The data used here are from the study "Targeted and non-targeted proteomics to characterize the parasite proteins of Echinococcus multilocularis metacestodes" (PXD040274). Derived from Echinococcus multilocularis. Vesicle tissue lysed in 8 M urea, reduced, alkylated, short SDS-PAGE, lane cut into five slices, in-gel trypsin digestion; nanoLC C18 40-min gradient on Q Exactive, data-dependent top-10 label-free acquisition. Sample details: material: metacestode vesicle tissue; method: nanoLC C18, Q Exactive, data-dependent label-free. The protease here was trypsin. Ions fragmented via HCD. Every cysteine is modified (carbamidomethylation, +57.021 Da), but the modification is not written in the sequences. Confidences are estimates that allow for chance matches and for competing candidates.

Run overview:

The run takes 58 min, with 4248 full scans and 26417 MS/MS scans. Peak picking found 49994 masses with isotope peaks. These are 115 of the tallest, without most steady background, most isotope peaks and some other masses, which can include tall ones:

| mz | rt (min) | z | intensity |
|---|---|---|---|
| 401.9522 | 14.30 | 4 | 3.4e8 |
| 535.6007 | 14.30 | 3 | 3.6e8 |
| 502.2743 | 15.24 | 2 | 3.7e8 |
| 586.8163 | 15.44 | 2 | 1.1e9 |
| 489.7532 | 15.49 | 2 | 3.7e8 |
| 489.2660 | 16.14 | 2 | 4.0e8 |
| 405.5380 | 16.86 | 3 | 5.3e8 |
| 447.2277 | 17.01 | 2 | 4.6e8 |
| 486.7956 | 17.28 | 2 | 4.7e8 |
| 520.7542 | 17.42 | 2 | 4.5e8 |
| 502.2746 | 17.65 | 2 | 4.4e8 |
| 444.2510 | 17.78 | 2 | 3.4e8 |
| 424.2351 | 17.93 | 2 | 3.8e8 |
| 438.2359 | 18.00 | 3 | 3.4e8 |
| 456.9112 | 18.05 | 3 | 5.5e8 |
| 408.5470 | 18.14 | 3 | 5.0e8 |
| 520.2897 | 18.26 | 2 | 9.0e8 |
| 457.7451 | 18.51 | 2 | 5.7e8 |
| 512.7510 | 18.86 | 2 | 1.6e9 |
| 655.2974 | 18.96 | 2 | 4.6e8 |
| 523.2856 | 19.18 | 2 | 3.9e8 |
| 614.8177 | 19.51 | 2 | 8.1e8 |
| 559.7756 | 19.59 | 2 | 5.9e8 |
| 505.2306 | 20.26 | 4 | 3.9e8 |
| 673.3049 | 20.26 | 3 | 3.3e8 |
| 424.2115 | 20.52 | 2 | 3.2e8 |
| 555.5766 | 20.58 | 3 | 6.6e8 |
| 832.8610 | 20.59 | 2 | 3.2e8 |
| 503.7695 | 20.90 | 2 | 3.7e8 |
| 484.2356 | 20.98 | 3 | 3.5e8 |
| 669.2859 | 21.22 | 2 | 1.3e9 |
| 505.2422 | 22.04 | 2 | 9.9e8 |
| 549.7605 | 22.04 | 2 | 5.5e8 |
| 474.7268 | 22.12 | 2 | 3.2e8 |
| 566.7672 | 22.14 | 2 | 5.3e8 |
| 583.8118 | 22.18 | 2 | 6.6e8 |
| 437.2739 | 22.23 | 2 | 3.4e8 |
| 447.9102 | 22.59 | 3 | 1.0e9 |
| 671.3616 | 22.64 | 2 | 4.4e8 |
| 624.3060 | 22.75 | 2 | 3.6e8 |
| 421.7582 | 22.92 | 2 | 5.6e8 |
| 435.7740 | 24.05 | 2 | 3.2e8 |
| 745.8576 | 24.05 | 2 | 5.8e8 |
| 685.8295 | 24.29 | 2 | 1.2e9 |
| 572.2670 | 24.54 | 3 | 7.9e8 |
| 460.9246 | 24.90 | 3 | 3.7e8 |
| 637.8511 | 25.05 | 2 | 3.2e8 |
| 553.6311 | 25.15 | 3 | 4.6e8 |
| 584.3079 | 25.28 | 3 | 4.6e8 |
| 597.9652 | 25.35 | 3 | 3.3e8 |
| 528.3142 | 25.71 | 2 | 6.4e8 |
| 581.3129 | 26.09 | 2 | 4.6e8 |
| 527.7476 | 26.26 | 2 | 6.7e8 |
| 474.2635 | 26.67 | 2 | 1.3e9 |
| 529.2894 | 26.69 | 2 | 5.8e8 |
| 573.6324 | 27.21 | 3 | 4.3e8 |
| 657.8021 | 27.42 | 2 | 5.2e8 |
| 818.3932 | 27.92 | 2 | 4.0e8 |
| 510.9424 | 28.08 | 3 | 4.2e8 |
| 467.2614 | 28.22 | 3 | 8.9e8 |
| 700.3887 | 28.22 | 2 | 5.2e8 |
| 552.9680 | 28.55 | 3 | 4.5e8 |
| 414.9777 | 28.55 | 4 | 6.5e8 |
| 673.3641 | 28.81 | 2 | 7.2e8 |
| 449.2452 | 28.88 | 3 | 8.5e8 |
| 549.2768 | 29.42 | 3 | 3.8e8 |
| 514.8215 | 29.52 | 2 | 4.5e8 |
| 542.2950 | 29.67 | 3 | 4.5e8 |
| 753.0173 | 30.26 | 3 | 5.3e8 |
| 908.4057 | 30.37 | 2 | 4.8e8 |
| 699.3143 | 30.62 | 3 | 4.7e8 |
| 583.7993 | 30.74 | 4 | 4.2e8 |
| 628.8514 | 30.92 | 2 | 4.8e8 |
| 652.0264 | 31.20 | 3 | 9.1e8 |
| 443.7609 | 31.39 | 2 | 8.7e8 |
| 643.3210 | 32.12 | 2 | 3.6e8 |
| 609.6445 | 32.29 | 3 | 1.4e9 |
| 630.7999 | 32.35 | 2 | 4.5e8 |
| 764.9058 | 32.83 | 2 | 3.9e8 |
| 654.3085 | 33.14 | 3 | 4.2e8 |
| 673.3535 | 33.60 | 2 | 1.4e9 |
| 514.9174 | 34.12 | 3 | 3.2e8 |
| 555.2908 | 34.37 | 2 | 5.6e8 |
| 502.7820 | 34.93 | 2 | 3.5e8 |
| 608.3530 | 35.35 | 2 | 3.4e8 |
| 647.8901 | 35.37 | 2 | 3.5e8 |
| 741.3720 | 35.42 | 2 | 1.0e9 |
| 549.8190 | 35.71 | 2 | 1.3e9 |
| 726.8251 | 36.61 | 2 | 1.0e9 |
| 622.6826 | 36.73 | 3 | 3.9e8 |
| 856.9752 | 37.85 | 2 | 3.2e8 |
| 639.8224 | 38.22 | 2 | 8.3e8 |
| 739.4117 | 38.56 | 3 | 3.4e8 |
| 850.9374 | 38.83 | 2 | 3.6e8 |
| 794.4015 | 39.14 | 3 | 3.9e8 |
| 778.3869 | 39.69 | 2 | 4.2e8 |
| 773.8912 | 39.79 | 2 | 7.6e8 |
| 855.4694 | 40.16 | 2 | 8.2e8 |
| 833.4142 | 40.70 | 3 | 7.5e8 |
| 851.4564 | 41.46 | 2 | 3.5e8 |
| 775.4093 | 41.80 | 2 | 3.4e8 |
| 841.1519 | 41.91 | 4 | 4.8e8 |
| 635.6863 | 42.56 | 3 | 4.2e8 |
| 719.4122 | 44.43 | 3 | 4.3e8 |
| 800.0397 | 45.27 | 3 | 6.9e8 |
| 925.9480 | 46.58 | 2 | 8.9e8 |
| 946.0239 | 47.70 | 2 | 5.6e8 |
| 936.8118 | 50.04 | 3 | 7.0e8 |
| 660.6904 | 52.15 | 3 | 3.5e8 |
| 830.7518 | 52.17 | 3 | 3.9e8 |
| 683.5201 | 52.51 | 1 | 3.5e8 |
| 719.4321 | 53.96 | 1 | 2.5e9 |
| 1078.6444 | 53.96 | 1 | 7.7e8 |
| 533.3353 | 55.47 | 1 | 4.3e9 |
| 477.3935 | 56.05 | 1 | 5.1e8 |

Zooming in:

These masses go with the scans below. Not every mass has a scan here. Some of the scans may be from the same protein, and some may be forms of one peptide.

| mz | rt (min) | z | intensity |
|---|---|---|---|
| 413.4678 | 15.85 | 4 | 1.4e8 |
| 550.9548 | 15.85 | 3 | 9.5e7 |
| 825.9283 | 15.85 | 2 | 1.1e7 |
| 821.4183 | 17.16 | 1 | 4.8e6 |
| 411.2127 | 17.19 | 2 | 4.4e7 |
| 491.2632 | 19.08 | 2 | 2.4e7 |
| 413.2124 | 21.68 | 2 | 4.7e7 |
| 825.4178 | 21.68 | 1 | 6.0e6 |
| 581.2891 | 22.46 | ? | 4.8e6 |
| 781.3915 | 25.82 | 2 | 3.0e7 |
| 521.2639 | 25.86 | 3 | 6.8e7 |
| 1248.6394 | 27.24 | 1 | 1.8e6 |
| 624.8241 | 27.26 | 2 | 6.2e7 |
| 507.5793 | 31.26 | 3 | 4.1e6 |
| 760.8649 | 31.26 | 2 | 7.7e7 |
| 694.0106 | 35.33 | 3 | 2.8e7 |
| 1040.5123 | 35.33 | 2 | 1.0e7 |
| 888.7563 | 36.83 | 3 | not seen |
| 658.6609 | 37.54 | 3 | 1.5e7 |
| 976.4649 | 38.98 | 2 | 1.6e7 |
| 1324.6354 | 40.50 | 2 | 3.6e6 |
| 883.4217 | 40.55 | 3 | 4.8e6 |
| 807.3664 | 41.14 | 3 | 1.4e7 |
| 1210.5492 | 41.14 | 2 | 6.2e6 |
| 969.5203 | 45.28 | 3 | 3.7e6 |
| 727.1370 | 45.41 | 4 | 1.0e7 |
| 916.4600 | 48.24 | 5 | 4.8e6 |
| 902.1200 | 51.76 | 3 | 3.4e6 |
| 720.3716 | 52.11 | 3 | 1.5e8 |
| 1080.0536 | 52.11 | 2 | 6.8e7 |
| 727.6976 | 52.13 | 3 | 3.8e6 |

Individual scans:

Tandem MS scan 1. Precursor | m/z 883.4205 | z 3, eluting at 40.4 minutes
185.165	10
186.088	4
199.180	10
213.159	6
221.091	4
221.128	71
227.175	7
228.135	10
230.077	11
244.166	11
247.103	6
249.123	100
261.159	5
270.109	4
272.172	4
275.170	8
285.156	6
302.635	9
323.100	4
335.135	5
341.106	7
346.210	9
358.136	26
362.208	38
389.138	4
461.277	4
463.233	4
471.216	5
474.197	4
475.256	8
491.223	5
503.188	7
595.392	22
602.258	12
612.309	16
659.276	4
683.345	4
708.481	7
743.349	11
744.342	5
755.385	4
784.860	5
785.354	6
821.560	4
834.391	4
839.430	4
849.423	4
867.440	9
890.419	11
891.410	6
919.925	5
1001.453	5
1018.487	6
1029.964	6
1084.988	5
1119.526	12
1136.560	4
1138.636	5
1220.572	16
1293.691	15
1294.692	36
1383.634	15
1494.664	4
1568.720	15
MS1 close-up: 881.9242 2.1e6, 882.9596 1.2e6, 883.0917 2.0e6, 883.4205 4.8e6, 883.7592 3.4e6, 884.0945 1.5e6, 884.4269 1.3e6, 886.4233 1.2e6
Candidates:
1. TFIVQ(deam)GYGNVGQYTTQFMHEAGAK - 55%
2. TFIVQGYGNVGQYTTQFMHEAGAK selected as M+1 - 30%
The 1 Da shift has two readings: isotope or deamidation.
Protein: Glutamate dehydrogenase (A0A068Y8H1)
Identified fragments (best match): 185.165 internal-IV-28, 186.088 internal-GQ, 213.159 internal-IV, 221.091 internal-GY, 221.128 a2, 249.123 b2, 261.159 internal-FI, 275.170 y3, 285.156 internal-VGQ, 335.135 internal-YGN, 346.210 y4, 362.208 b3, 461.277 b4, 475.256 y5, 612.309 y6, 743.349 y7, 784.860 y14(2+), 834.391 y15(2+), 839.430 a8, 849.423 b8-18, 867.440 b8, 890.419 y8, 891.410 y16(2+), 919.925 y17(2+), 1001.453 y18(2+), 1018.487 y9, 1029.964 y19(2+), 1119.526 y10, 1220.572 y11, 1383.634 y12, 1494.664 y13-17, 1568.720 y14

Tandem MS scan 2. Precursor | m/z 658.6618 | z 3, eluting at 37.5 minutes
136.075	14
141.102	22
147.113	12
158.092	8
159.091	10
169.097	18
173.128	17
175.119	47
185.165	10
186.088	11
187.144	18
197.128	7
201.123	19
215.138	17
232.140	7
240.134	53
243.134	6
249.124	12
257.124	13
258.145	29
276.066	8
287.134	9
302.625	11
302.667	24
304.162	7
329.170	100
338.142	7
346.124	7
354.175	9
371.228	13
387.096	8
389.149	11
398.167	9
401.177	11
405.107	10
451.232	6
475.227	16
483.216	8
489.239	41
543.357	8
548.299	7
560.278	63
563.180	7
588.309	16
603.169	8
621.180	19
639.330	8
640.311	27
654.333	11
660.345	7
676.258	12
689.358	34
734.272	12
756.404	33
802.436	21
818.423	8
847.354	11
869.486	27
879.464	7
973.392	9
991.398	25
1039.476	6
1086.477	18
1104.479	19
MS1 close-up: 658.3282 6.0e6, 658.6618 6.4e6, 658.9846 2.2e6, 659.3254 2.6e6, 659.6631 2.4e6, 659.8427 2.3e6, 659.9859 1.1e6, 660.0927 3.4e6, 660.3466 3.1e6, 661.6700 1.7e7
Candidates:
1. GSLLSEECDILVPAANER selected as M+1 - 99%
Protein: Glutamate dehydrogenase (A0A068Y8H1)
Identified fragments: 141.102 internal-PA-28, 158.092 y1-17, 169.097 internal-PA, 173.128 internal-SL-28, 175.119 y1, 186.088 internal-AN, 197.128 internal-VP, 201.123 internal-SL, 240.134 b3-18, 257.124 internal-AAN, 258.145 b3, 276.066 internal-CD, 287.134 y2-17, 304.162 y2, 329.170 y6(2+), 346.124 internal-SEE, 354.175 internal-PAAN, 371.228 b4, 387.096 internal-ECD-18, 389.149 internal-CDI, 401.177 y3-17, 405.107 internal-ECD, 483.216 internal-PAANE, 489.239 y4, 560.278 y5, 639.330 y6-18, 640.311 y6-17, 756.404 y7, 869.486 y8, 973.392 b9-18, 991.398 b9, 1086.477 b10-18, 1104.479 b10

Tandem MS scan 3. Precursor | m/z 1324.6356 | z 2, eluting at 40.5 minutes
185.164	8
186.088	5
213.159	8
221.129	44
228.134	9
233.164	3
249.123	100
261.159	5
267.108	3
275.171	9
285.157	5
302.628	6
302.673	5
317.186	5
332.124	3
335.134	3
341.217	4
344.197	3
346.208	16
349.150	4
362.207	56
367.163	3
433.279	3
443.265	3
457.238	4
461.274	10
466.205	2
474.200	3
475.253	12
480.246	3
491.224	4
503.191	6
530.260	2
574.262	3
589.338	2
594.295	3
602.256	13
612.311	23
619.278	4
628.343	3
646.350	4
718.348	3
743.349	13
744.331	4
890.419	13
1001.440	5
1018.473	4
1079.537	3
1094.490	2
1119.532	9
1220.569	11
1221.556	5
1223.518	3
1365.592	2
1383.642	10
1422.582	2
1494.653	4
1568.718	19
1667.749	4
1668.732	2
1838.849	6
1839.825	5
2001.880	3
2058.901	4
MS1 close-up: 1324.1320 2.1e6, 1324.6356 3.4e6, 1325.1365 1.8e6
Candidates:
1. TFIVQGYGNVGQYTTQFMHEAGAK selected as M+1 - 99%
Protein: Glutamate dehydrogenase (A0A068Y8H1)
Identified fragments: 185.164 internal-IV-28, 186.088 internal-QG, 213.159 internal-IV, 221.129 a2, 228.134 internal-VQ, 233.164 internal-FI-28, 249.123 b2, 261.159 internal-FI, 267.108 internal-HE, 275.171 y3, 285.157 internal-VQG, 335.134 internal-YGN, 341.217 internal-IVQ, 344.197 b3-18, 346.208 y4, 349.150 internal-QGY, 362.207 b3, 433.279 a4, 443.265 b4-18, 457.238 y5-18, 461.274 b4, 475.253 y5, 589.338 b5, 594.295 y6-18, 612.311 y6, 628.343 b6-18, 646.350 b6, 743.349 y7, 890.419 y8, 1001.440 y18(2+), 1018.473 y9, 1079.537 b10, 1119.532 y10, 1220.569 y11, 1383.642 y12, 1494.653 y13-17, 1568.718 y14, 1838.849 y17, 2001.880 y18, 2058.901 y19

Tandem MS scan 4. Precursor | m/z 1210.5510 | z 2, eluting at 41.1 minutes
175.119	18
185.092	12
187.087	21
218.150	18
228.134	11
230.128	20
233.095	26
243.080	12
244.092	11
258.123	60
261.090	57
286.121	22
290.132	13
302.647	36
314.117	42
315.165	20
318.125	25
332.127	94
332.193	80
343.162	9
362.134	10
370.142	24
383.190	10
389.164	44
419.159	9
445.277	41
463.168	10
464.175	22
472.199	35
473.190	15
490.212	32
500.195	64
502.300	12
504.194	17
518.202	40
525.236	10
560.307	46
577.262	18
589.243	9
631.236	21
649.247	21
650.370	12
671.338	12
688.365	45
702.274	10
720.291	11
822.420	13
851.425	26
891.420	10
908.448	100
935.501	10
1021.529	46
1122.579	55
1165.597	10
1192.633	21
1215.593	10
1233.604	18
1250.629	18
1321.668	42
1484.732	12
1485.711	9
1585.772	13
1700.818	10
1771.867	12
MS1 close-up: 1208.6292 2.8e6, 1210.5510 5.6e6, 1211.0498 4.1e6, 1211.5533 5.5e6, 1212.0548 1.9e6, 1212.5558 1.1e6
Candidates:
1. EMAWMADTYAQTLGYQDINAK - 99%
Protein: Glutamate dehydrogenase (A0A068Y8H1)
Identified fragments: 218.150 y2, 228.134 internal-IN, 230.128 internal-AW-28, 233.095 a2, 243.080 b2-18, 244.092 internal-QD, 258.123 internal-AW, 261.090 b2, 290.132 internal-WM-28, 314.117 b3-18, 315.165 y3-17, 318.125 internal-WM, 332.127 b3, 332.193 y3, 343.162 internal-DIN, 389.164 internal-MAW, 419.159 internal-MADT, 445.277 y4, 464.175 internal-GYQD, 490.212 a4, 500.195 b4-18, 504.194 internal-WMAD, 518.202 b4, 560.307 y5, 631.236 b5-18, 649.247 b5, 671.338 y6-17, 688.365 y6, 702.274 b6-18, 720.291 b6, 851.425 y7, 891.420 y8-17, 908.448 y8, 1021.529 y9, 1122.579 y10, 1233.604 y11-17, 1250.629 y11, 1321.668 y12, 1484.732 y13, 1585.772 y14, 1700.818 y15, 1771.867 y16

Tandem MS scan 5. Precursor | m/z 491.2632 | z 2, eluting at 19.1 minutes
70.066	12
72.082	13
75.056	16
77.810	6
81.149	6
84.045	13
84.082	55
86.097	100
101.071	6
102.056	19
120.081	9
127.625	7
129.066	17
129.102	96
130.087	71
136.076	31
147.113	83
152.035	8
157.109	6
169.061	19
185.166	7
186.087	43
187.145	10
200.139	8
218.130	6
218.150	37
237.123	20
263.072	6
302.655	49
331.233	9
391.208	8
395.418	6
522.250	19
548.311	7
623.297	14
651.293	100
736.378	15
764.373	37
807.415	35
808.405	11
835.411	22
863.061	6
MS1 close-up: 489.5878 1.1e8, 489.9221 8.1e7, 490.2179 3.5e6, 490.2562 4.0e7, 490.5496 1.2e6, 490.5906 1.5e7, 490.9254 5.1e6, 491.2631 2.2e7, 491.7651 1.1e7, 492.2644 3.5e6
Candidates:
1. RYAMELAK - 99%
Protein: Glutamate dehydrogenase (A0A068Y8H1)
Identified fragments: 84.045 E-18 immonium, 84.082 K-17 immonium, 86.097 L/I immonium, 102.056 E immonium, 129.102 y1-18, 130.087 y1-17, 136.076 Y immonium, 147.113 y1, 200.139 y2-18, 218.150 y2, 331.233 y3, 391.208 b3, 522.250 b4, 623.297 a5, 651.293 b5, 736.378 a6, 764.373 b6, 807.415 a7, 835.411 b7

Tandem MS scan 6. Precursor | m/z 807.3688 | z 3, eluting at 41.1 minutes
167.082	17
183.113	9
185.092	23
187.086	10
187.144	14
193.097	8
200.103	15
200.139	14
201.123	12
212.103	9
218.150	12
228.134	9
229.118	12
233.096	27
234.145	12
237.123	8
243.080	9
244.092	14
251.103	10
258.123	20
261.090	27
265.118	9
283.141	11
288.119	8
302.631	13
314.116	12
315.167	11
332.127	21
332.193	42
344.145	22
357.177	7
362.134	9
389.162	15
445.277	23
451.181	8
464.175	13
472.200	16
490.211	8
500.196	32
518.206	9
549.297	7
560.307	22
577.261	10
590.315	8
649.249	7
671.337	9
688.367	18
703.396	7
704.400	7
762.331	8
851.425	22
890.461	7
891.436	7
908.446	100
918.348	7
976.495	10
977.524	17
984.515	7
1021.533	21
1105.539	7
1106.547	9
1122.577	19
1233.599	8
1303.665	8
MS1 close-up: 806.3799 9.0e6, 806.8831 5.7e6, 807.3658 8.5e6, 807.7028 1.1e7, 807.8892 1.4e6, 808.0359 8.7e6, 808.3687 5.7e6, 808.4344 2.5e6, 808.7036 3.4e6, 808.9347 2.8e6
The same neutral mass as scan 4, in a different charge state and at about the same time. Recurring here: scan 4's y3, y4, y5, y6, y7, y8, y9 and y10.
Candidates:
1. EMAWMADTYAQTLGYQDINAK - 99%
Protein: Glutamate dehydrogenase (A0A068Y8H1)
Identified fragments: 200.103 internal-AQ, 200.139 y2-18, 201.123 y2-17, 218.150 y2, 228.134 internal-IN, 229.118 internal-DI, 233.096 a2, 237.123 internal-TY-28, 243.080 b2-18, 244.092 internal-QD, 258.123 internal-AW, 261.090 b2, 265.118 internal-TY, 288.119 internal-ADT, 314.116 b3-18, 315.167 y3-17, 332.127 b3, 332.193 y3, 357.177 internal-QDI, 389.162 internal-MAW, 445.277 y4, 451.181 internal-ADTY, 464.175 internal-GYQD, 490.211 a4, 500.196 b4-18, 518.206 b4, 560.307 y5, 649.249 b5, 671.337 y6-17, 688.367 y6, 851.425 y7, 908.446 y8, 918.348 b8-18, 1021.533 y9, 1122.577 y10, 1233.599 y11-17, 1303.665 y12-18

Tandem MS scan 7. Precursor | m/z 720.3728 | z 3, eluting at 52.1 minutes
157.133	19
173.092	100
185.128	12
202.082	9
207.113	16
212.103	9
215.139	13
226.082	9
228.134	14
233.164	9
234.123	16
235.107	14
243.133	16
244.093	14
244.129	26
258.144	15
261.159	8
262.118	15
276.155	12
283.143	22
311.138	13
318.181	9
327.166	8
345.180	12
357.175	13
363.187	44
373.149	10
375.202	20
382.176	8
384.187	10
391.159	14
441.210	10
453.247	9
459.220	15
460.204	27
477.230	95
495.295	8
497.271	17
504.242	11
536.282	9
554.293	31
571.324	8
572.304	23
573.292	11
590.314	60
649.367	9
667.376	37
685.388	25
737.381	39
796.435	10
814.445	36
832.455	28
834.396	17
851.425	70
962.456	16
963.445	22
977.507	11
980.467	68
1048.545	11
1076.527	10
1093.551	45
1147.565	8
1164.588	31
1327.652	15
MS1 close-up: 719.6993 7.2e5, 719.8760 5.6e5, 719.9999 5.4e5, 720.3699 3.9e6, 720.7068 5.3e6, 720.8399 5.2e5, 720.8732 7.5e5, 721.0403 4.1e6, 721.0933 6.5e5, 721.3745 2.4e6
Candidates:
1. TAATGLGLFYALENFINSEK - 98%
Protein: Glutamate dehydrogenase (A0A068Y8H1)
Identified fragments: 157.133 internal-AL-28, 173.092 b2, 185.128 internal-AL, 202.082 internal-NS, 207.113 internal-YA-28, 215.139 internal-LE-28, 226.082 internal-EN-18, 228.134 internal-IN, 233.164 internal-LF-28, 234.123 internal-NF-28, 235.107 internal-YA, 243.133 internal-LE, 244.093 internal-EN, 244.129 b3, 258.144 y2-18, 261.159 internal-LF, 262.118 internal-NF, 276.155 y2, 283.143 internal-FY-28, 311.138 internal-FY, 318.181 internal-GLF, 327.166 b4-18, 345.180 b4, 357.175 internal-LEN, 363.187 y3, 373.149 internal-ENF-18, 375.202 internal-NFI, 382.176 internal-FYA, 384.187 b5-18, 391.159 internal-ENF, 459.220 y4-18, 460.204 y4-17, 477.230 y4, 497.271 b6-18, 504.242 internal-LENF, 554.293 b7-18, 572.304 b7, 573.292 y5-17, 590.314 y5, 667.376 b8-18, 685.388 b8, 737.381 y6, 814.445 b9-18, 832.455 b9, 834.396 y7-17, 851.425 y7, 962.456 y8-18, 963.445 y8-17, 977.507 b10-18, 980.467 y8, 1048.545 b11-18, 1076.527 y9-17, 1093.551 y9, 1147.565 y10-17, 1164.588 y10, 1327.652 y11

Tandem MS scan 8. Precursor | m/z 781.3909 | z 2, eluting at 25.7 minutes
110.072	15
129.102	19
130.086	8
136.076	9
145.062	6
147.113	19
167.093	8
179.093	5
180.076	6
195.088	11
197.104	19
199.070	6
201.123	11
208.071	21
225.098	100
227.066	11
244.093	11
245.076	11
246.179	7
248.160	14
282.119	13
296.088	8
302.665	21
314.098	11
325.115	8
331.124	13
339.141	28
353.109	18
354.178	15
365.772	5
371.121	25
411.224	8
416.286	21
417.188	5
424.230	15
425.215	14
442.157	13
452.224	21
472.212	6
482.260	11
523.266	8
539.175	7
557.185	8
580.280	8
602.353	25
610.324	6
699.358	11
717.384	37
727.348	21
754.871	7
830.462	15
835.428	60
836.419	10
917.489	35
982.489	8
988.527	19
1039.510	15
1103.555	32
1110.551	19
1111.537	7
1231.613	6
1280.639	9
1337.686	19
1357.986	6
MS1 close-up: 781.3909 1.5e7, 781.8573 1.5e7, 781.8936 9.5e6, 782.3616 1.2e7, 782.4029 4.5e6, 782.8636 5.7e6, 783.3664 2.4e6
Candidates:
1. SHGGIAGFPGAQAYTK - 99%
Protein: Glutamate dehydrogenase (A0A068Y8H1)
Identified fragments: 110.072 H immonium, 129.102 y1-18, 130.086 y1-17, 136.076 Y immonium, 147.113 y1, 167.093 internal-HG-28, 195.088 internal-HG, 197.104 a2, 225.098 b2, 248.160 y2, 282.119 b3, 339.141 b4, 354.178 internal-PGAQ, 411.224 y3, 424.230 a5, 425.215 internal-PGAQA, 452.224 b5, 482.260 y4, 523.266 b6, 580.280 b7, 610.324 y5, 699.358 a8, 727.348 b8, 835.428 y8, 982.489 y9, 1039.510 y10, 1110.551 y11, 1280.639 y13, 1337.686 y14

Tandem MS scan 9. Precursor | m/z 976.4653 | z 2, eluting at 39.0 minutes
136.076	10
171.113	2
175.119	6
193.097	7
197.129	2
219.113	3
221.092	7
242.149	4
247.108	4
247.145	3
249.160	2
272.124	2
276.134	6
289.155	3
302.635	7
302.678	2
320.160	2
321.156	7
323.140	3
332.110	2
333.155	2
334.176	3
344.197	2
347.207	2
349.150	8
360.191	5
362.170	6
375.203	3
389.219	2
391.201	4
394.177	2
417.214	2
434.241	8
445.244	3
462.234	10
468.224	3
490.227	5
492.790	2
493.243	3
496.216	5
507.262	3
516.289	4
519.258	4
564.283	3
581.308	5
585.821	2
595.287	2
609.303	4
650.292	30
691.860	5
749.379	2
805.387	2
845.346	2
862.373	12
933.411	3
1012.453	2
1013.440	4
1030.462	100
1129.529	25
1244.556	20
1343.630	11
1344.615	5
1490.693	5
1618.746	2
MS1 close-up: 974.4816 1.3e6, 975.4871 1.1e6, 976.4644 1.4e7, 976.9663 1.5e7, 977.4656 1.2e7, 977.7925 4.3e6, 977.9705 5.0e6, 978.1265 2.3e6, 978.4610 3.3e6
Candidates:
1. GYIGAFVDVPAPDMGTGER - 99%
Protein: Glutamate dehydrogenase (A0A068Y8H1)
Identified fragments: 136.076 Y immonium, 171.113 internal-IG, 175.119 y1, 193.097 a2, 197.129 internal-VP, 219.113 internal-AF, 221.092 b2, 242.149 internal-IGA, 247.145 internal-FV, 276.134 internal-GAF, 334.176 b3, 362.170 internal-FVD, 375.203 internal-GAFV, 389.219 internal-IGAF, 391.201 b4, 434.241 a5, 462.234 b5, 581.308 a6, 609.303 b6, 650.292 y6, 805.387 b8-18, 845.346 y8-17, 862.373 y8, 933.411 y9, 1012.453 y10-18, 1013.440 y10-17, 1030.462 y10, 1129.529 y11, 1244.556 y12, 1343.630 y13, 1490.693 b15, 1618.746 y16

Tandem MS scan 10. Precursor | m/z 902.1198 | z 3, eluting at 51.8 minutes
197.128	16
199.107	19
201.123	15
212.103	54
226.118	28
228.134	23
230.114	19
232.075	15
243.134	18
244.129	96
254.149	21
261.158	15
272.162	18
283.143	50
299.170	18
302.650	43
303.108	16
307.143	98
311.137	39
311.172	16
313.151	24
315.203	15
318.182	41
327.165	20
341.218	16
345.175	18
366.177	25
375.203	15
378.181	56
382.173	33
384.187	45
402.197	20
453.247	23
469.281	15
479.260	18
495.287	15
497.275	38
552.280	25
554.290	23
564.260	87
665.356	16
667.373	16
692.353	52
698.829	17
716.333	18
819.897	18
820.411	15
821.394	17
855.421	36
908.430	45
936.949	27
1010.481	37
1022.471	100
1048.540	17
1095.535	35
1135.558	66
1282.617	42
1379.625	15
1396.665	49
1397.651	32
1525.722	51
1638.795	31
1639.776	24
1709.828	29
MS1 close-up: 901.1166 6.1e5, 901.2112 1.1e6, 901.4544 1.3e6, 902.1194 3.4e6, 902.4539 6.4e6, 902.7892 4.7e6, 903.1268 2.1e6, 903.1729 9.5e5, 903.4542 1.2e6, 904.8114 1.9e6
Against scan 7, the neutral mass is about 545.24 Da heavier. Shared peaks include that scan's b3 and b4. Shifted by that mass: that scan's y2 to 821.394 (y6 here), y3 to 908.430 (y7 here), y4 to 1022.471 (y8 here), y5 to 1135.558 (y9 here), y6 to 1282.617 (y10 here).
Candidates:
1. TAATGLGLFYALENFINSEKWACK - 99%
Protein: Glutamate dehydrogenase (A0A068Y8H1)
Identified fragments: 212.103 internal-ATG-18, 226.118 b3-18, 228.134 internal-IN, 230.114 internal-ATG, 232.075 internal-AC, 243.134 internal-LE, 244.129 b3, 254.149 internal-TGL-18, 261.158 internal-LF, 272.162 internal-TGL, 283.143 internal-FY-28, 307.143 y2, 311.137 internal-FY, 318.182 internal-GLF, 327.165 b4-18, 341.218 internal-GLGL, 345.175 b4, 375.203 internal-NFI, 378.181 y3, 382.173 internal-FYA, 384.187 b5-18, 402.197 b5, 497.275 b6-18, 554.290 b7-18, 564.260 y4, 667.373 b8-18, 692.353 y5, 698.829 y11(2+), 819.897 y13(2+), 821.394 y6, 855.421 y14(2+), 908.430 y7, 936.949 y15(2+), 1010.481 y16(2+), 1022.471 y8, 1048.540 b11-18, 1095.535 y18(2+), 1135.558 y9, 1282.617 y10, 1379.625 y11-17, 1396.665 y11, 1525.722 y12, 1638.795 y13, 1709.828 y14

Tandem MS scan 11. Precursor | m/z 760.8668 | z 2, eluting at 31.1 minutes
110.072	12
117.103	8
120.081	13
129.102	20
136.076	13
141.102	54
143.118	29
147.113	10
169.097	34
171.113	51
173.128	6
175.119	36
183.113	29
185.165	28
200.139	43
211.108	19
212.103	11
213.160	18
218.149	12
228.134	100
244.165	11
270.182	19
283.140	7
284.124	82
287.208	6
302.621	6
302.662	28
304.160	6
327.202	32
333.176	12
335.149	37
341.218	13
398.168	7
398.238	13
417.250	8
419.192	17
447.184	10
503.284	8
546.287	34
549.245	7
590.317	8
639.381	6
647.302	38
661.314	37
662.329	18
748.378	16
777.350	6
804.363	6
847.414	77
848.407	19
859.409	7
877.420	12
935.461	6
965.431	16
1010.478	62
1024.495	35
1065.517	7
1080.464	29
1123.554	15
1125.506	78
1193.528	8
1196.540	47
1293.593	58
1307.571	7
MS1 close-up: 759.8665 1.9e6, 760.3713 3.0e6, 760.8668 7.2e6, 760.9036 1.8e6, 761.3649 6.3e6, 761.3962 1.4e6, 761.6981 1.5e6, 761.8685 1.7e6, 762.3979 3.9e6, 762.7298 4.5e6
Candidates:
1. INPADYSVDELER - 99%
Protein: Glutamate dehydrogenase (A0A068Y8H1)
Identified fragments: 136.076 Y immonium, 141.102 internal-PA-28, 169.097 internal-PA, 175.119 y1, 200.139 a2, 211.108 b2-17, 212.103 internal-NP, 228.134 b2, 283.140 internal-NPA, 284.124 internal-PAD, 304.160 y2, 398.168 internal-NPAD, 417.250 y3, 447.184 internal-PADY, 546.287 y4, 647.302 y11(2+), 661.314 y5, 847.414 y7, 1010.478 y8, 1125.506 y9, 1196.540 y10, 1293.593 y11

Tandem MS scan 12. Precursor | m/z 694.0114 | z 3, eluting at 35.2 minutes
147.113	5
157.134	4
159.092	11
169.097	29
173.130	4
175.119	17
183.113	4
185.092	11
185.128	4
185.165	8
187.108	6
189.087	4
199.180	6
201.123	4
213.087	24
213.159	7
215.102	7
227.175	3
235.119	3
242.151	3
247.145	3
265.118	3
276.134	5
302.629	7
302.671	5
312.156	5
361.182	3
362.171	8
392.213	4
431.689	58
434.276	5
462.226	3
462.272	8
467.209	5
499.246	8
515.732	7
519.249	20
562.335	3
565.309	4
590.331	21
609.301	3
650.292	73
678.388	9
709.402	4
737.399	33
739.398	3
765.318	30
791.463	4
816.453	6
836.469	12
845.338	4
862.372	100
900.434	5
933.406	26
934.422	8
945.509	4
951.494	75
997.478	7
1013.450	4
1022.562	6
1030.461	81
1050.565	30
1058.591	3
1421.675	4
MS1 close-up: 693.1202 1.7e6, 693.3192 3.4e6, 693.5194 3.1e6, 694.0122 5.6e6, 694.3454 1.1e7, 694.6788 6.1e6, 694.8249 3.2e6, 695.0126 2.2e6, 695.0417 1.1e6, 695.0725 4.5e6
Against scan 9, this peptide measures about 128.10 Da heavier. Recurring here: scan 9's y1, y6, y8, y9 and y10. Shifted by that mass: scan 9's b3 to 462.272 (b4 here), b5 to 590.331 (b6 here), b6 to 737.399 (b7 here).
Candidates:
1. KGYIGAFVDVPAPDMGTGER - 99%
Protein: Glutamate dehydrogenase (A0A068Y8H1)
Identified fragments: 169.097 b2-17, 175.119 y1, 185.092 internal-PD-28, 187.108 internal-VD-28, 213.087 internal-PD, 215.102 internal-VD, 242.151 internal-IGA, 247.145 internal-FV, 276.134 internal-GAF, 312.156 internal-DVP, 361.182 y3, 362.171 internal-FVD, 431.689 y8(2+), 434.276 a4, 462.226 y4, 462.272 b4, 467.209 y9(2+), 515.732 y10(2+), 519.249 y5, 562.335 a6, 565.309 b11-18(2+), 590.331 b6, 650.292 y6, 709.402 a7, 737.399 b7, 765.318 y7, 836.469 b8, 845.338 y8-17, 862.372 y8, 933.406 y9, 951.494 b9, 1022.562 a10, 1030.461 y10, 1050.565 b10

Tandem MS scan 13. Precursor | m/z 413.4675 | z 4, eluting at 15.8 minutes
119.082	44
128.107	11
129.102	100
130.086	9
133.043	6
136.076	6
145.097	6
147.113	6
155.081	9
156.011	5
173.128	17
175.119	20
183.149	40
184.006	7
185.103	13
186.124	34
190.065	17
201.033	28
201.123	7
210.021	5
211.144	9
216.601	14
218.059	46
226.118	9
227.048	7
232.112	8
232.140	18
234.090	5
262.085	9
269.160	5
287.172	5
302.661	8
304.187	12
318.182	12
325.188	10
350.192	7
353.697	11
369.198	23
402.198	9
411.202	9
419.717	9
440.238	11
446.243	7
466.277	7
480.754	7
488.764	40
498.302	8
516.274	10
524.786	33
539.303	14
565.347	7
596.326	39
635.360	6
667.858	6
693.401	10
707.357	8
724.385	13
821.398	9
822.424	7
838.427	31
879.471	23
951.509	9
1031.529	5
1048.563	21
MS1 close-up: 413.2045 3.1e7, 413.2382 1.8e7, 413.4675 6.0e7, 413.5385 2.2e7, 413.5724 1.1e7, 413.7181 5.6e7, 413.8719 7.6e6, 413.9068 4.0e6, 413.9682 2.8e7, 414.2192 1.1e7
Candidates:
1. GCVTGKPINQGGIHGR - 99%
Protein: Glutamate dehydrogenase (A0A068Y8H1)
Identified fragments: 133.043 C(cam) immonium, 175.119 y1, 185.103 y3(2+), 190.065 a2, 218.059 b2, 232.140 y2, 269.160 internal-TGK-18, 287.172 internal-TGK, 325.188 internal-PIN, 350.192 y10(3+), 369.198 y3, 411.202 y8-17(2+), 419.717 y8(2+), 516.274 y10-17(2+), 524.786 y10(2+), 539.303 y5, 596.326 y6, 707.357 y7-17, 724.385 y7, 821.398 y8-17, 838.427 y8, 951.509 y9, 1031.529 y10-17, 1048.563 y10
Likely also present: TCPGEQVYKR [z=3] - 262.085 b2, 466.277 y3, 565.347 y4, 693.401 y5, 879.471 y7

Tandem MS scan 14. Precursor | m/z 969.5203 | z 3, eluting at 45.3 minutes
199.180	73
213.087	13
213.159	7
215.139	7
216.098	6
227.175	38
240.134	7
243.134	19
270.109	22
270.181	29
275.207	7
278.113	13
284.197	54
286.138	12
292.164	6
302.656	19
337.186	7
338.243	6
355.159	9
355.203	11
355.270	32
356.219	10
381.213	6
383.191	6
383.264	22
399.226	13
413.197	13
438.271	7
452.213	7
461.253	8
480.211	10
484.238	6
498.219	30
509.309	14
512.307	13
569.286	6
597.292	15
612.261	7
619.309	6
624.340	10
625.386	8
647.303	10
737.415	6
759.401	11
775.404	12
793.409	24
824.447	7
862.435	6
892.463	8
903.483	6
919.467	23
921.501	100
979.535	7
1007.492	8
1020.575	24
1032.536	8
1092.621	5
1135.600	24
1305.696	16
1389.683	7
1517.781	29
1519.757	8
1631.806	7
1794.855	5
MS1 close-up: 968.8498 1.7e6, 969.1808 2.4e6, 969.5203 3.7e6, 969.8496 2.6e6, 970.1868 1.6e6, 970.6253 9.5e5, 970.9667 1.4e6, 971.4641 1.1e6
Candidates:
1. LIGVLELDGSIYNPDGIDVPSLDAYKK selected as M+2 - 90%
Protein: Glutamate dehydrogenase (A0A068Y8H1)
Identified fragments: 199.180 a2, 213.087 internal-PD, 213.159 internal-VL, 215.139 internal-LE-28, 227.175 b2, 243.134 internal-LE, 270.109 internal-PDG, 270.181 internal-IGV, 275.207 y2, 278.113 internal-YN, 284.197 b3, 286.138 internal-LDG, 292.164 internal-YK, 355.270 a4, 356.219 internal-LEL, 383.191 internal-PDGI, 383.264 b4, 399.226 internal-GVLE, 438.271 y3, 461.253 y8(2+), 484.238 internal-PSLDA, 498.219 internal-PDGID, 509.309 y4, 624.340 y5, 625.386 b6, 647.303 internal-PSLDAY, 737.415 y6, 759.401 y14(2+), 824.447 y7, 903.483 y8-18, 921.501 y8, 979.535 b10-18, 1020.575 y9, 1092.621 b11-18, 1135.600 y10, 1305.696 y12, 1517.781 y14, 1631.806 y15, 1794.855 y16

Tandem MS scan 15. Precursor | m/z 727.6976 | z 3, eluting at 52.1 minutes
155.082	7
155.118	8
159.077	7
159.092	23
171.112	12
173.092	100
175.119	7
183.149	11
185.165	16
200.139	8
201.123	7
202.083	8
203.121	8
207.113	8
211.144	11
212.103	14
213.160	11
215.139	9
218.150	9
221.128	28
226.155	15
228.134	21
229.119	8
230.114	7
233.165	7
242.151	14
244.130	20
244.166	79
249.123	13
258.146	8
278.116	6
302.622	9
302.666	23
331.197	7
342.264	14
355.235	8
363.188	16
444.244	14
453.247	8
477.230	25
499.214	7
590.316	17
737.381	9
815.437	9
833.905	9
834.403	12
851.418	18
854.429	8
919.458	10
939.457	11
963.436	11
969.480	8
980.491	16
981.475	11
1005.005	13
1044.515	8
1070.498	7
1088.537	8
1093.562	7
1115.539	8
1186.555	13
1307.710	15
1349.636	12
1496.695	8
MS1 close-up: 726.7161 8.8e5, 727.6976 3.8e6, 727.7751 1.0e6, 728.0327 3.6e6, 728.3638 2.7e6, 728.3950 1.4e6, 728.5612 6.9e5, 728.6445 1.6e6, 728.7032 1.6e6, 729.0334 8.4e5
Compared with scan 7, this peptide measures about 21.97 Da heavier. Shared peaks include that scan's b2, b3, y3, y4, y5, y6 and y7. Shifted by that mass: scan 7's y9 to 1115.539, y10 to 1186.555, y11 to 1349.636.
Candidates:
1. TAATGLGLFYALENFINSEK and a sodium ion in place of a proton (+21.982 Da), position not fixed by the fragments - 90%
Protein: Glutamate dehydrogenase (A0A068Y8H1)
Identified fragments: 155.082 b2-18, 173.092 b2, 228.134 internal-GLG, 230.114 y4-18(2+), 244.130 b3, 258.146 y2-18, 363.188 y3, 477.230 y4, 499.214 internal-YALE(na), 590.316 y5, 737.381 y6, 833.905 y14(2+), 834.403 y7-17, 851.418 y7, 969.480 y17(2+), 1005.005 y18(2+), 1115.539 y9, 1186.555 y10, 1349.636 y11, 1496.695 y12

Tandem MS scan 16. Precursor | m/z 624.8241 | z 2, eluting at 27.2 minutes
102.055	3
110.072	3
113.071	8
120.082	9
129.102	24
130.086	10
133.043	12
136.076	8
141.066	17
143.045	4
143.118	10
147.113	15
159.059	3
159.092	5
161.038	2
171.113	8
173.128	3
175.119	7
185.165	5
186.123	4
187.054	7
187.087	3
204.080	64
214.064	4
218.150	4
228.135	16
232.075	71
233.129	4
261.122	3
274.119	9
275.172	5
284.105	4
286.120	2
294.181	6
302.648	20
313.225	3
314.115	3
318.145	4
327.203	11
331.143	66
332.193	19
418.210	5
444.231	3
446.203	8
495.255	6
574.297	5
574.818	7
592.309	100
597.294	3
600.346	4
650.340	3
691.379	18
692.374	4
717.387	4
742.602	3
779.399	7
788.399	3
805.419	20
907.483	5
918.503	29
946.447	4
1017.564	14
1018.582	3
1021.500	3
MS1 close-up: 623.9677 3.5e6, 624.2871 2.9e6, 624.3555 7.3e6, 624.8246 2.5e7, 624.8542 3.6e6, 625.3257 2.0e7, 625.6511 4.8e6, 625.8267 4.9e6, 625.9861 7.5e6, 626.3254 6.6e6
Candidates:
1. CAVLNVPYGGAK - 99%
Protein: Glutamate dehydrogenase (A0A068Y8H1)
Identified fragments: 129.102 y1-18, 130.086 y1-17, 133.043 a1, 136.076 Y immonium, 143.118 internal-AV-28, 147.113 y1, 171.113 internal-AV, 204.080 a2, 214.064 b2-18, 218.150 y2, 228.135 internal-LN, 232.075 b2, 233.129 internal-PY-28, 261.122 internal-PY, 275.172 y3, 318.145 internal-PYG, 327.203 internal-VLN, 331.143 b3, 332.193 y4, 444.231 b4, 446.203 internal-PYGGA, 495.255 y5, 592.309 y6, 691.379 y7, 788.399 y8-17, 805.419 y8, 918.503 y9, 1017.564 y10

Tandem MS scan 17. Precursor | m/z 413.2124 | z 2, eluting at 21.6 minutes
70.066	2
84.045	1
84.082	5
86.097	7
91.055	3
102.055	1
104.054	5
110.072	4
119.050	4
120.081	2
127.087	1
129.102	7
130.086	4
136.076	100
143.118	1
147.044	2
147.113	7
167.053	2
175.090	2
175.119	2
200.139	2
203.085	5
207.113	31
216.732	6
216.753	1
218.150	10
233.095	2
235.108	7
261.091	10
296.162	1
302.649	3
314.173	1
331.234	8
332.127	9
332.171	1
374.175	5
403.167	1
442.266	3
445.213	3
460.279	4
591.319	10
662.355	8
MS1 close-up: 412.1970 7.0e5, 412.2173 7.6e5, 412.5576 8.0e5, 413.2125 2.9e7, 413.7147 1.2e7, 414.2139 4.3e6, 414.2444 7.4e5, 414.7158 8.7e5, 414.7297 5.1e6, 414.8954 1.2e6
Compared with scan 5, this peptide measures about 156.10 Da lighter. Shared peaks include scan 5's y1, y2 and y3. Shifted by that mass: that scan's b3 to 235.108 (b2 here).
Candidates:
1. YAMELAK - 99%
Protein: Glutamate dehydrogenase (A0A068Y8H1)
Identified fragments: 84.045 E-18 immonium, 84.082 K-17 immonium, 86.097 L/I immonium, 102.055 E immonium, 104.054 M immonium, 129.102 y1-18, 130.086 y1-17, 136.076 Y immonium, 147.113 y1, 175.090 internal-AM-28, 200.139 y2-18, 203.085 internal-AM, 207.113 a2, 218.150 y2, 233.095 internal-ME-28, 235.108 b2, 261.091 internal-ME, 296.162 y5(2+), 314.173 internal-ELA, 331.234 y3, 332.127 internal-AME, 374.175 internal-MEL, 442.266 y4-18, 445.213 internal-AMEL, 460.279 y4, 591.319 y5, 662.355 y6

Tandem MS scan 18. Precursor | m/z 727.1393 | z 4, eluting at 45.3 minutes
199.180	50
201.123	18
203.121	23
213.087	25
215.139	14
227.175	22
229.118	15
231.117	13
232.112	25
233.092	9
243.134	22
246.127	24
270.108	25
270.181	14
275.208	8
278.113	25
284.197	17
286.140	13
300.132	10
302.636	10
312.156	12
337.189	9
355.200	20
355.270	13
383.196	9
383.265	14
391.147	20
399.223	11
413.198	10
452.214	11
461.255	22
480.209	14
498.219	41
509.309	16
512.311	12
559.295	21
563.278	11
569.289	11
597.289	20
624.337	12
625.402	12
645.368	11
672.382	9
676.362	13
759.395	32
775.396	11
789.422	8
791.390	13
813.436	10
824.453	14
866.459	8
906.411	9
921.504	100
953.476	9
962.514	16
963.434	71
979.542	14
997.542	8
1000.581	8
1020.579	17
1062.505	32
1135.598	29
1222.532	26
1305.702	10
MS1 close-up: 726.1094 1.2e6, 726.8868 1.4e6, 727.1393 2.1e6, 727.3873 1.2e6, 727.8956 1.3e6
Candidates:
1. LIGVLELDGSIYNPDGIDVPSLDAYKK selected as M+1 - 98%
Protein: Glutamate dehydrogenase (A0A068Y8H1)
Identified fragments: 199.180 a2, 227.175 b2, 270.108 internal-PDG, 270.181 internal-IGV, 275.208 y2, 284.197 b3, 286.140 internal-LDG, 312.156 internal-DVP, 355.270 a4, 383.265 b4, 399.223 internal-GVLE, 461.255 y8(2+), 498.219 internal-PDGID, 509.309 y4, 559.295 y10-18(2+), 597.289 internal-PDGIDV, 624.337 y5, 759.395 y14(2+), 824.453 y7, 921.504 y8, 979.542 b10-18, 1020.579 y9, 1135.598 y10, 1305.702 y12

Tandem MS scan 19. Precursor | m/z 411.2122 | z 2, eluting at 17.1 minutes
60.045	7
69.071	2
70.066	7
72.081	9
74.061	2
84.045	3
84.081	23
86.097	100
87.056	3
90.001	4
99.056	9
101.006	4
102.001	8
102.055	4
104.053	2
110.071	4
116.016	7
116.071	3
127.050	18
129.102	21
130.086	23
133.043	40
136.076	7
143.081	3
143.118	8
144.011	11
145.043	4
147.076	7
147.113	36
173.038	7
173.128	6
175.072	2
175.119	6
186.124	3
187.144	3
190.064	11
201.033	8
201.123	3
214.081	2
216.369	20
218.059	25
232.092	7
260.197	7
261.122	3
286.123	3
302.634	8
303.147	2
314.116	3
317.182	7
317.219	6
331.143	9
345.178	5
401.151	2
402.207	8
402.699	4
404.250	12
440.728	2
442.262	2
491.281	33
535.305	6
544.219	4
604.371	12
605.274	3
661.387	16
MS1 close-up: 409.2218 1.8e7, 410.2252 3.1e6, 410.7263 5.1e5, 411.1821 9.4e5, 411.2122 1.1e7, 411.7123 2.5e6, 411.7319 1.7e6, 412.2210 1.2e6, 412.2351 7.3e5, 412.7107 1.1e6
Candidates:
1. CGLSSGIK - 99%
Protein: Glutamate dehydrogenase (A0A068Y8H1)
Identified fragments: 60.045 S immonium, 84.081 K-17 immonium, 86.097 L/I immonium, 129.102 y1-18, 130.086 y1-17, 133.043 a1, 147.076 internal-SS-28, 147.113 y1, 173.128 internal-LS-28, 175.072 internal-SS, 190.064 a2, 201.123 internal-LS, 214.081 internal-SSG-18, 218.059 b2, 232.092 internal-SSG, 260.197 y2, 303.147 a3, 317.219 y3, 331.143 b3, 345.178 internal-GLSS, 402.207 parent-18(2+), 402.699 parent-17(2+), 404.250 y4, 491.281 y5, 544.219 b6-18, 604.371 y6, 661.387 y7

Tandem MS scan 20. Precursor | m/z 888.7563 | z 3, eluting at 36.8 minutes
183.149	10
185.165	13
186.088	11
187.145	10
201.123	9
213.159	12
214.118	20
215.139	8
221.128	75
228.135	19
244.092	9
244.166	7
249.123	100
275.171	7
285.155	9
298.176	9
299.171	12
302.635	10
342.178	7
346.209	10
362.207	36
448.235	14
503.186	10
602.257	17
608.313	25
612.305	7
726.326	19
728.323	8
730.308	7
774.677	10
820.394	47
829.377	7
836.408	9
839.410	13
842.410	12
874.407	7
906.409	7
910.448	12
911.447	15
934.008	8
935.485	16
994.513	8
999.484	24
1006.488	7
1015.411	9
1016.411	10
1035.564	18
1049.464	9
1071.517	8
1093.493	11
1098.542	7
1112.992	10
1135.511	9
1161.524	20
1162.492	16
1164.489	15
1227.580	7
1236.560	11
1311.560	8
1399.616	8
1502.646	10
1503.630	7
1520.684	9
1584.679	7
Candidates:
1. TFIVQGYGNVGQYTTQFM(ox)HEAGAK selected as M+1 - 85%
Protein: Glutamate dehydrogenase (A0A068Y8H1)
Identified fragments: 201.123 y2-17, 221.128 a2, 249.123 b2, 275.171 y3, 285.155 internal-VQG, 346.209 y4, 362.207 b3, 612.305 y6, 842.410 y8-64, 906.409 y8, 1071.517 y10-64, 1093.493 y20-17(2+), 1135.511 y10, 1236.560 y11, 1399.616 y12

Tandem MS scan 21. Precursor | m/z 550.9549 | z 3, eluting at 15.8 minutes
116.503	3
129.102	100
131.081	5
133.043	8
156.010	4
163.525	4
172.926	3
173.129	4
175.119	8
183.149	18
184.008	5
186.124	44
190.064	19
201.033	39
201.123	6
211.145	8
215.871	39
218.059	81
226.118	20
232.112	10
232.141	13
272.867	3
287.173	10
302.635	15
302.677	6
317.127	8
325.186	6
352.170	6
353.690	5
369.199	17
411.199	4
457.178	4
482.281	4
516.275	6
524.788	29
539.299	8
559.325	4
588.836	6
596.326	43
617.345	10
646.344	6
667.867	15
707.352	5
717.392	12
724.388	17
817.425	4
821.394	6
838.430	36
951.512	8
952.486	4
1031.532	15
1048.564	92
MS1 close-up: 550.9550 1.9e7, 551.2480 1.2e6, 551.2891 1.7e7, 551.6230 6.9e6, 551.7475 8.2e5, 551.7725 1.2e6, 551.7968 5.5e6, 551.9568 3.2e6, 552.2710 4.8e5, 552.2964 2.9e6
Same neutral mass as scan 13, at another charge and at about the same time. Recurring here: that scan's y3, y5, y6, y7, y8, y9, y10 and y10(2+).
Candidates:
1. GCVTGKPINQGGIHGR - 99%
Protein: Glutamate dehydrogenase (A0A068Y8H1)
Identified fragments: 133.043 C(cam) immonium, 173.129 internal-VT-28, 175.119 y1, 183.149 internal-PI-28, 186.124 internal-GK, 190.064 a2, 201.123 internal-VT, 211.145 internal-PI, 218.059 b2, 232.141 y2, 287.173 internal-TGK, 317.127 b3, 325.186 internal-PIN, 352.170 y3-17, 369.199 y3, 411.199 y8-17(2+), 482.281 y4, 516.275 y10-17(2+), 524.788 y10(2+), 539.299 y5, 588.836 y11(2+), 596.326 y6, 617.345 y12(2+), 667.867 y13(2+), 707.352 y7-17, 717.392 y14(2+), 724.388 y7, 821.394 y8-17, 838.430 y8, 951.512 y9, 1031.532 y10-17, 1048.564 y10

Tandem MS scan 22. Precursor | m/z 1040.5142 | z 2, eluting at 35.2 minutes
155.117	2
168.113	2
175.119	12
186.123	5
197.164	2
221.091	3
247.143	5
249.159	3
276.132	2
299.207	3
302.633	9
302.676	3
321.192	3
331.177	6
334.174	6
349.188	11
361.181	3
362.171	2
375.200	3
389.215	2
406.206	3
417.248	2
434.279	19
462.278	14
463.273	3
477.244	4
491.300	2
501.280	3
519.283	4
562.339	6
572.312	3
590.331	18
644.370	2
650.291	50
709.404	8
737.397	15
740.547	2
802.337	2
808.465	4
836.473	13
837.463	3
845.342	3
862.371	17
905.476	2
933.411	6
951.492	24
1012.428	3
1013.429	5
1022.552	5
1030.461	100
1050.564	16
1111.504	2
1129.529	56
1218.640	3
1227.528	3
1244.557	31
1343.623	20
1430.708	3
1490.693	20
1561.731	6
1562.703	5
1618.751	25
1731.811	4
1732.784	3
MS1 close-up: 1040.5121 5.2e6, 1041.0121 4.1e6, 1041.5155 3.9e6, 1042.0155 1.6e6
The same neutral mass as scan 12, in a different charge state and at about the same time. Recurring here: scan 12's b9, b10, y1, y3, y6, y8, y9 and y10.
Candidates:
1. KGYIGAFVDVPAPDMGTGER - 99%
Protein: Glutamate dehydrogenase (A0A068Y8H1)
Identified fragments: 168.113 b2-18, 175.119 y1, 186.123 b2, 221.091 internal-GY, 247.143 internal-FV, 276.132 internal-GAF, 321.192 a3, 331.177 b3-18, 334.174 internal-GYI, 349.188 b3, 361.181 y3, 362.171 internal-FVD, 375.200 internal-GAFV, 389.215 internal-IGAF, 501.280 b5-18, 572.312 b6-18, 590.331 b6, 650.291 y6, 709.404 a7, 737.397 b7, 808.465 a8, 836.473 b8, 845.342 y8-17, 862.371 y8, 933.411 y9, 951.492 b9, 1013.429 y10-17, 1030.461 y10, 1050.564 b10, 1129.529 y11, 1218.640 b12, 1227.528 y12-17, 1244.557 y12, 1343.623 y13, 1490.693 y14, 1561.731 y15, 1618.751 y16

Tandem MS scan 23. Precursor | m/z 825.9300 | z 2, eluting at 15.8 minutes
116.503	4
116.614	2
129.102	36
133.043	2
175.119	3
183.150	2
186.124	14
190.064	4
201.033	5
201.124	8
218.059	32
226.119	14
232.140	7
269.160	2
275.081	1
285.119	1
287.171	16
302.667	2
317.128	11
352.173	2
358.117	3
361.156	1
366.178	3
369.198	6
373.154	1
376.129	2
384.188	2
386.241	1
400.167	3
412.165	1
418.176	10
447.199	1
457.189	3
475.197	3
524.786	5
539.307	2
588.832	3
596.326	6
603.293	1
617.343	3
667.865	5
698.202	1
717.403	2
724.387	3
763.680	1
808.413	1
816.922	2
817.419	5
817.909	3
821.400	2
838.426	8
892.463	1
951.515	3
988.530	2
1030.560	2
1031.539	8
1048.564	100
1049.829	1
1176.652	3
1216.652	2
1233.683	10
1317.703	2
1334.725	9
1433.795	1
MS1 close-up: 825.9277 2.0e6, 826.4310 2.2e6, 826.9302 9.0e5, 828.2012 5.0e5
Same neutral mass as scan 21, in a different charge state and at about the same time. Shared peaks include scan 21's y8, y9, y10, y10(2+), y11(2+), y12(2+), y13(2+) and y14(2+).
Candidates:
1. GCVTGKPINQGGIHGR - 99%
Protein: Glutamate dehydrogenase (A0A068Y8H1)
Identified fragments: 133.043 C(cam) immonium, 175.119 y1, 186.124 internal-GK, 190.064 a2, 201.124 internal-VT, 218.059 b2, 232.140 y2, 269.160 internal-TGK-18, 287.171 internal-TGK, 317.128 b3, 352.173 y3-17, 361.156 internal-CVT, 369.198 y3, 386.241 internal-VTGK, 400.167 b4-18, 418.176 b4, 447.199 a5, 457.189 b5-18, 475.197 b5, 524.786 y10(2+), 539.307 y5, 588.832 y11(2+), 596.326 y6, 603.293 b6, 617.343 y12(2+), 667.865 y13(2+), 717.403 y14(2+), 724.387 y7, 816.922 parent-18(2+), 817.419 parent-17(2+), 821.400 y8-17, 838.426 y8, 951.515 y9, 1031.539 y10-17, 1048.564 y10, 1176.652 y11, 1216.652 y12-17, 1233.683 y12, 1317.703 y13-17, 1334.725 y13, 1433.795 y14

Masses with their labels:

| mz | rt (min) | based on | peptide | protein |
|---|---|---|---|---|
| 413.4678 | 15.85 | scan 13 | GCVTGKPINQGGIHGR | Glutamate dehydrogenase (A0A068Y8H1) |
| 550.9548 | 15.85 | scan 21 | GCVTGKPINQGGIHGR | Glutamate dehydrogenase (A0A068Y8H1) |
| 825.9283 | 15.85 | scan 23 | GCVTGKPINQGGIHGR | Glutamate dehydrogenase (A0A068Y8H1) |
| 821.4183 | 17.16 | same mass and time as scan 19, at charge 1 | CGLSSGIK | Glutamate dehydrogenase (A0A068Y8H1) |
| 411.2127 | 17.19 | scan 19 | CGLSSGIK | Glutamate dehydrogenase (A0A068Y8H1) |
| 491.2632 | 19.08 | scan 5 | RYAMELAK | Glutamate dehydrogenase (A0A068Y8H1) |
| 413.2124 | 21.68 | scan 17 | YAMELAK | Glutamate dehydrogenase (A0A068Y8H1) |
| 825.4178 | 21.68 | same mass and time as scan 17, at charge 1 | YAMELAK | Glutamate dehydrogenase (A0A068Y8H1) |
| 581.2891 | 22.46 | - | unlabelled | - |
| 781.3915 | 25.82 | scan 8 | SHGGIAGFPGAQAYTK | Glutamate dehydrogenase (A0A068Y8H1) |
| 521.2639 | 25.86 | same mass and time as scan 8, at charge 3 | SHGGIAGFPGAQAYTK | Glutamate dehydrogenase (A0A068Y8H1) |
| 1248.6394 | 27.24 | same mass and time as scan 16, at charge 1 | CAVLNVPYGGAK | Glutamate dehydrogenase (A0A068Y8H1) |
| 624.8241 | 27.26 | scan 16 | CAVLNVPYGGAK | Glutamate dehydrogenase (A0A068Y8H1) |
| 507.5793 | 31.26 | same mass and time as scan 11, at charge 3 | INPADYSVDELER | Glutamate dehydrogenase (A0A068Y8H1) |
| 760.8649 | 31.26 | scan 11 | INPADYSVDELER | Glutamate dehydrogenase (A0A068Y8H1) |
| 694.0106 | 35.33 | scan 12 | KGYIGAFVDVPAPDMGTGER | Glutamate dehydrogenase (A0A068Y8H1) |
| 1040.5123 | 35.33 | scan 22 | KGYIGAFVDVPAPDMGTGER | Glutamate dehydrogenase (A0A068Y8H1) |
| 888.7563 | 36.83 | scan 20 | TFIVQGYGNVGQYTTQFM(ox)HEAGAK selected as M+1 | Glutamate dehydrogenase (A0A068Y8H1) |
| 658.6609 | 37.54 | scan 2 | GSLLSEECDILVPAANER selected as M+1 | Glutamate dehydrogenase (A0A068Y8H1) |
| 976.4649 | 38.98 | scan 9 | GYIGAFVDVPAPDMGTGER | Glutamate dehydrogenase (A0A068Y8H1) |
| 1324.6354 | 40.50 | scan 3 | TFIVQGYGNVGQYTTQFMHEAGAK selected as M+1 | Glutamate dehydrogenase (A0A068Y8H1) |
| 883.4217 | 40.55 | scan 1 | TFIVQ(deam)GYGNVGQYTTQFMHEAGAK (uncertain) | Glutamate dehydrogenase (A0A068Y8H1) |
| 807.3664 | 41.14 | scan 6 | EMAWMADTYAQTLGYQDINAK | Glutamate dehydrogenase (A0A068Y8H1) |
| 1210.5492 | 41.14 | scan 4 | EMAWMADTYAQTLGYQDINAK | Glutamate dehydrogenase (A0A068Y8H1) |
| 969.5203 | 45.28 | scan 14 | LIGVLELDGSIYNPDGIDVPSLDAYKK selected as M+2 | Glutamate dehydrogenase (A0A068Y8H1) |
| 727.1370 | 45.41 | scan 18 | LIGVLELDGSIYNPDGIDVPSLDAYKK selected as M+1 | Glutamate dehydrogenase (A0A068Y8H1) |
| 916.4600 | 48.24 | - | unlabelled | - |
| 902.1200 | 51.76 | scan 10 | TAATGLGLFYALENFINSEKWACK | Glutamate dehydrogenase (A0A068Y8H1) |
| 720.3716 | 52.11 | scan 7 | TAATGLGLFYALENFINSEK | Glutamate dehydrogenase (A0A068Y8H1) |
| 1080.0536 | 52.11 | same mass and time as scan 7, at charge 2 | TAATGLGLFYALENFINSEK | Glutamate dehydrogenase (A0A068Y8H1) |
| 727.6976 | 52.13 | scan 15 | TAATGLGLFYALENFINSEK and a sodium ion in place of a proton (+21.982 Da), position not fixed by the fragments | Glutamate dehydrogenase (A0A068Y8H1) |

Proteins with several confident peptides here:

- Scans 1, 2, 3, 4, 5, 6, 7, 8, 9, 10, 11, 12, 13, 14, 15, 16, 17, 18, 19, 20, 21, 22 and 23: 15 peptides of Glutamate dehydrogenase (A0A068Y8H1). These scans cover residues 138-149, 154-166, 170-266 and 269-353 of its 522 residues.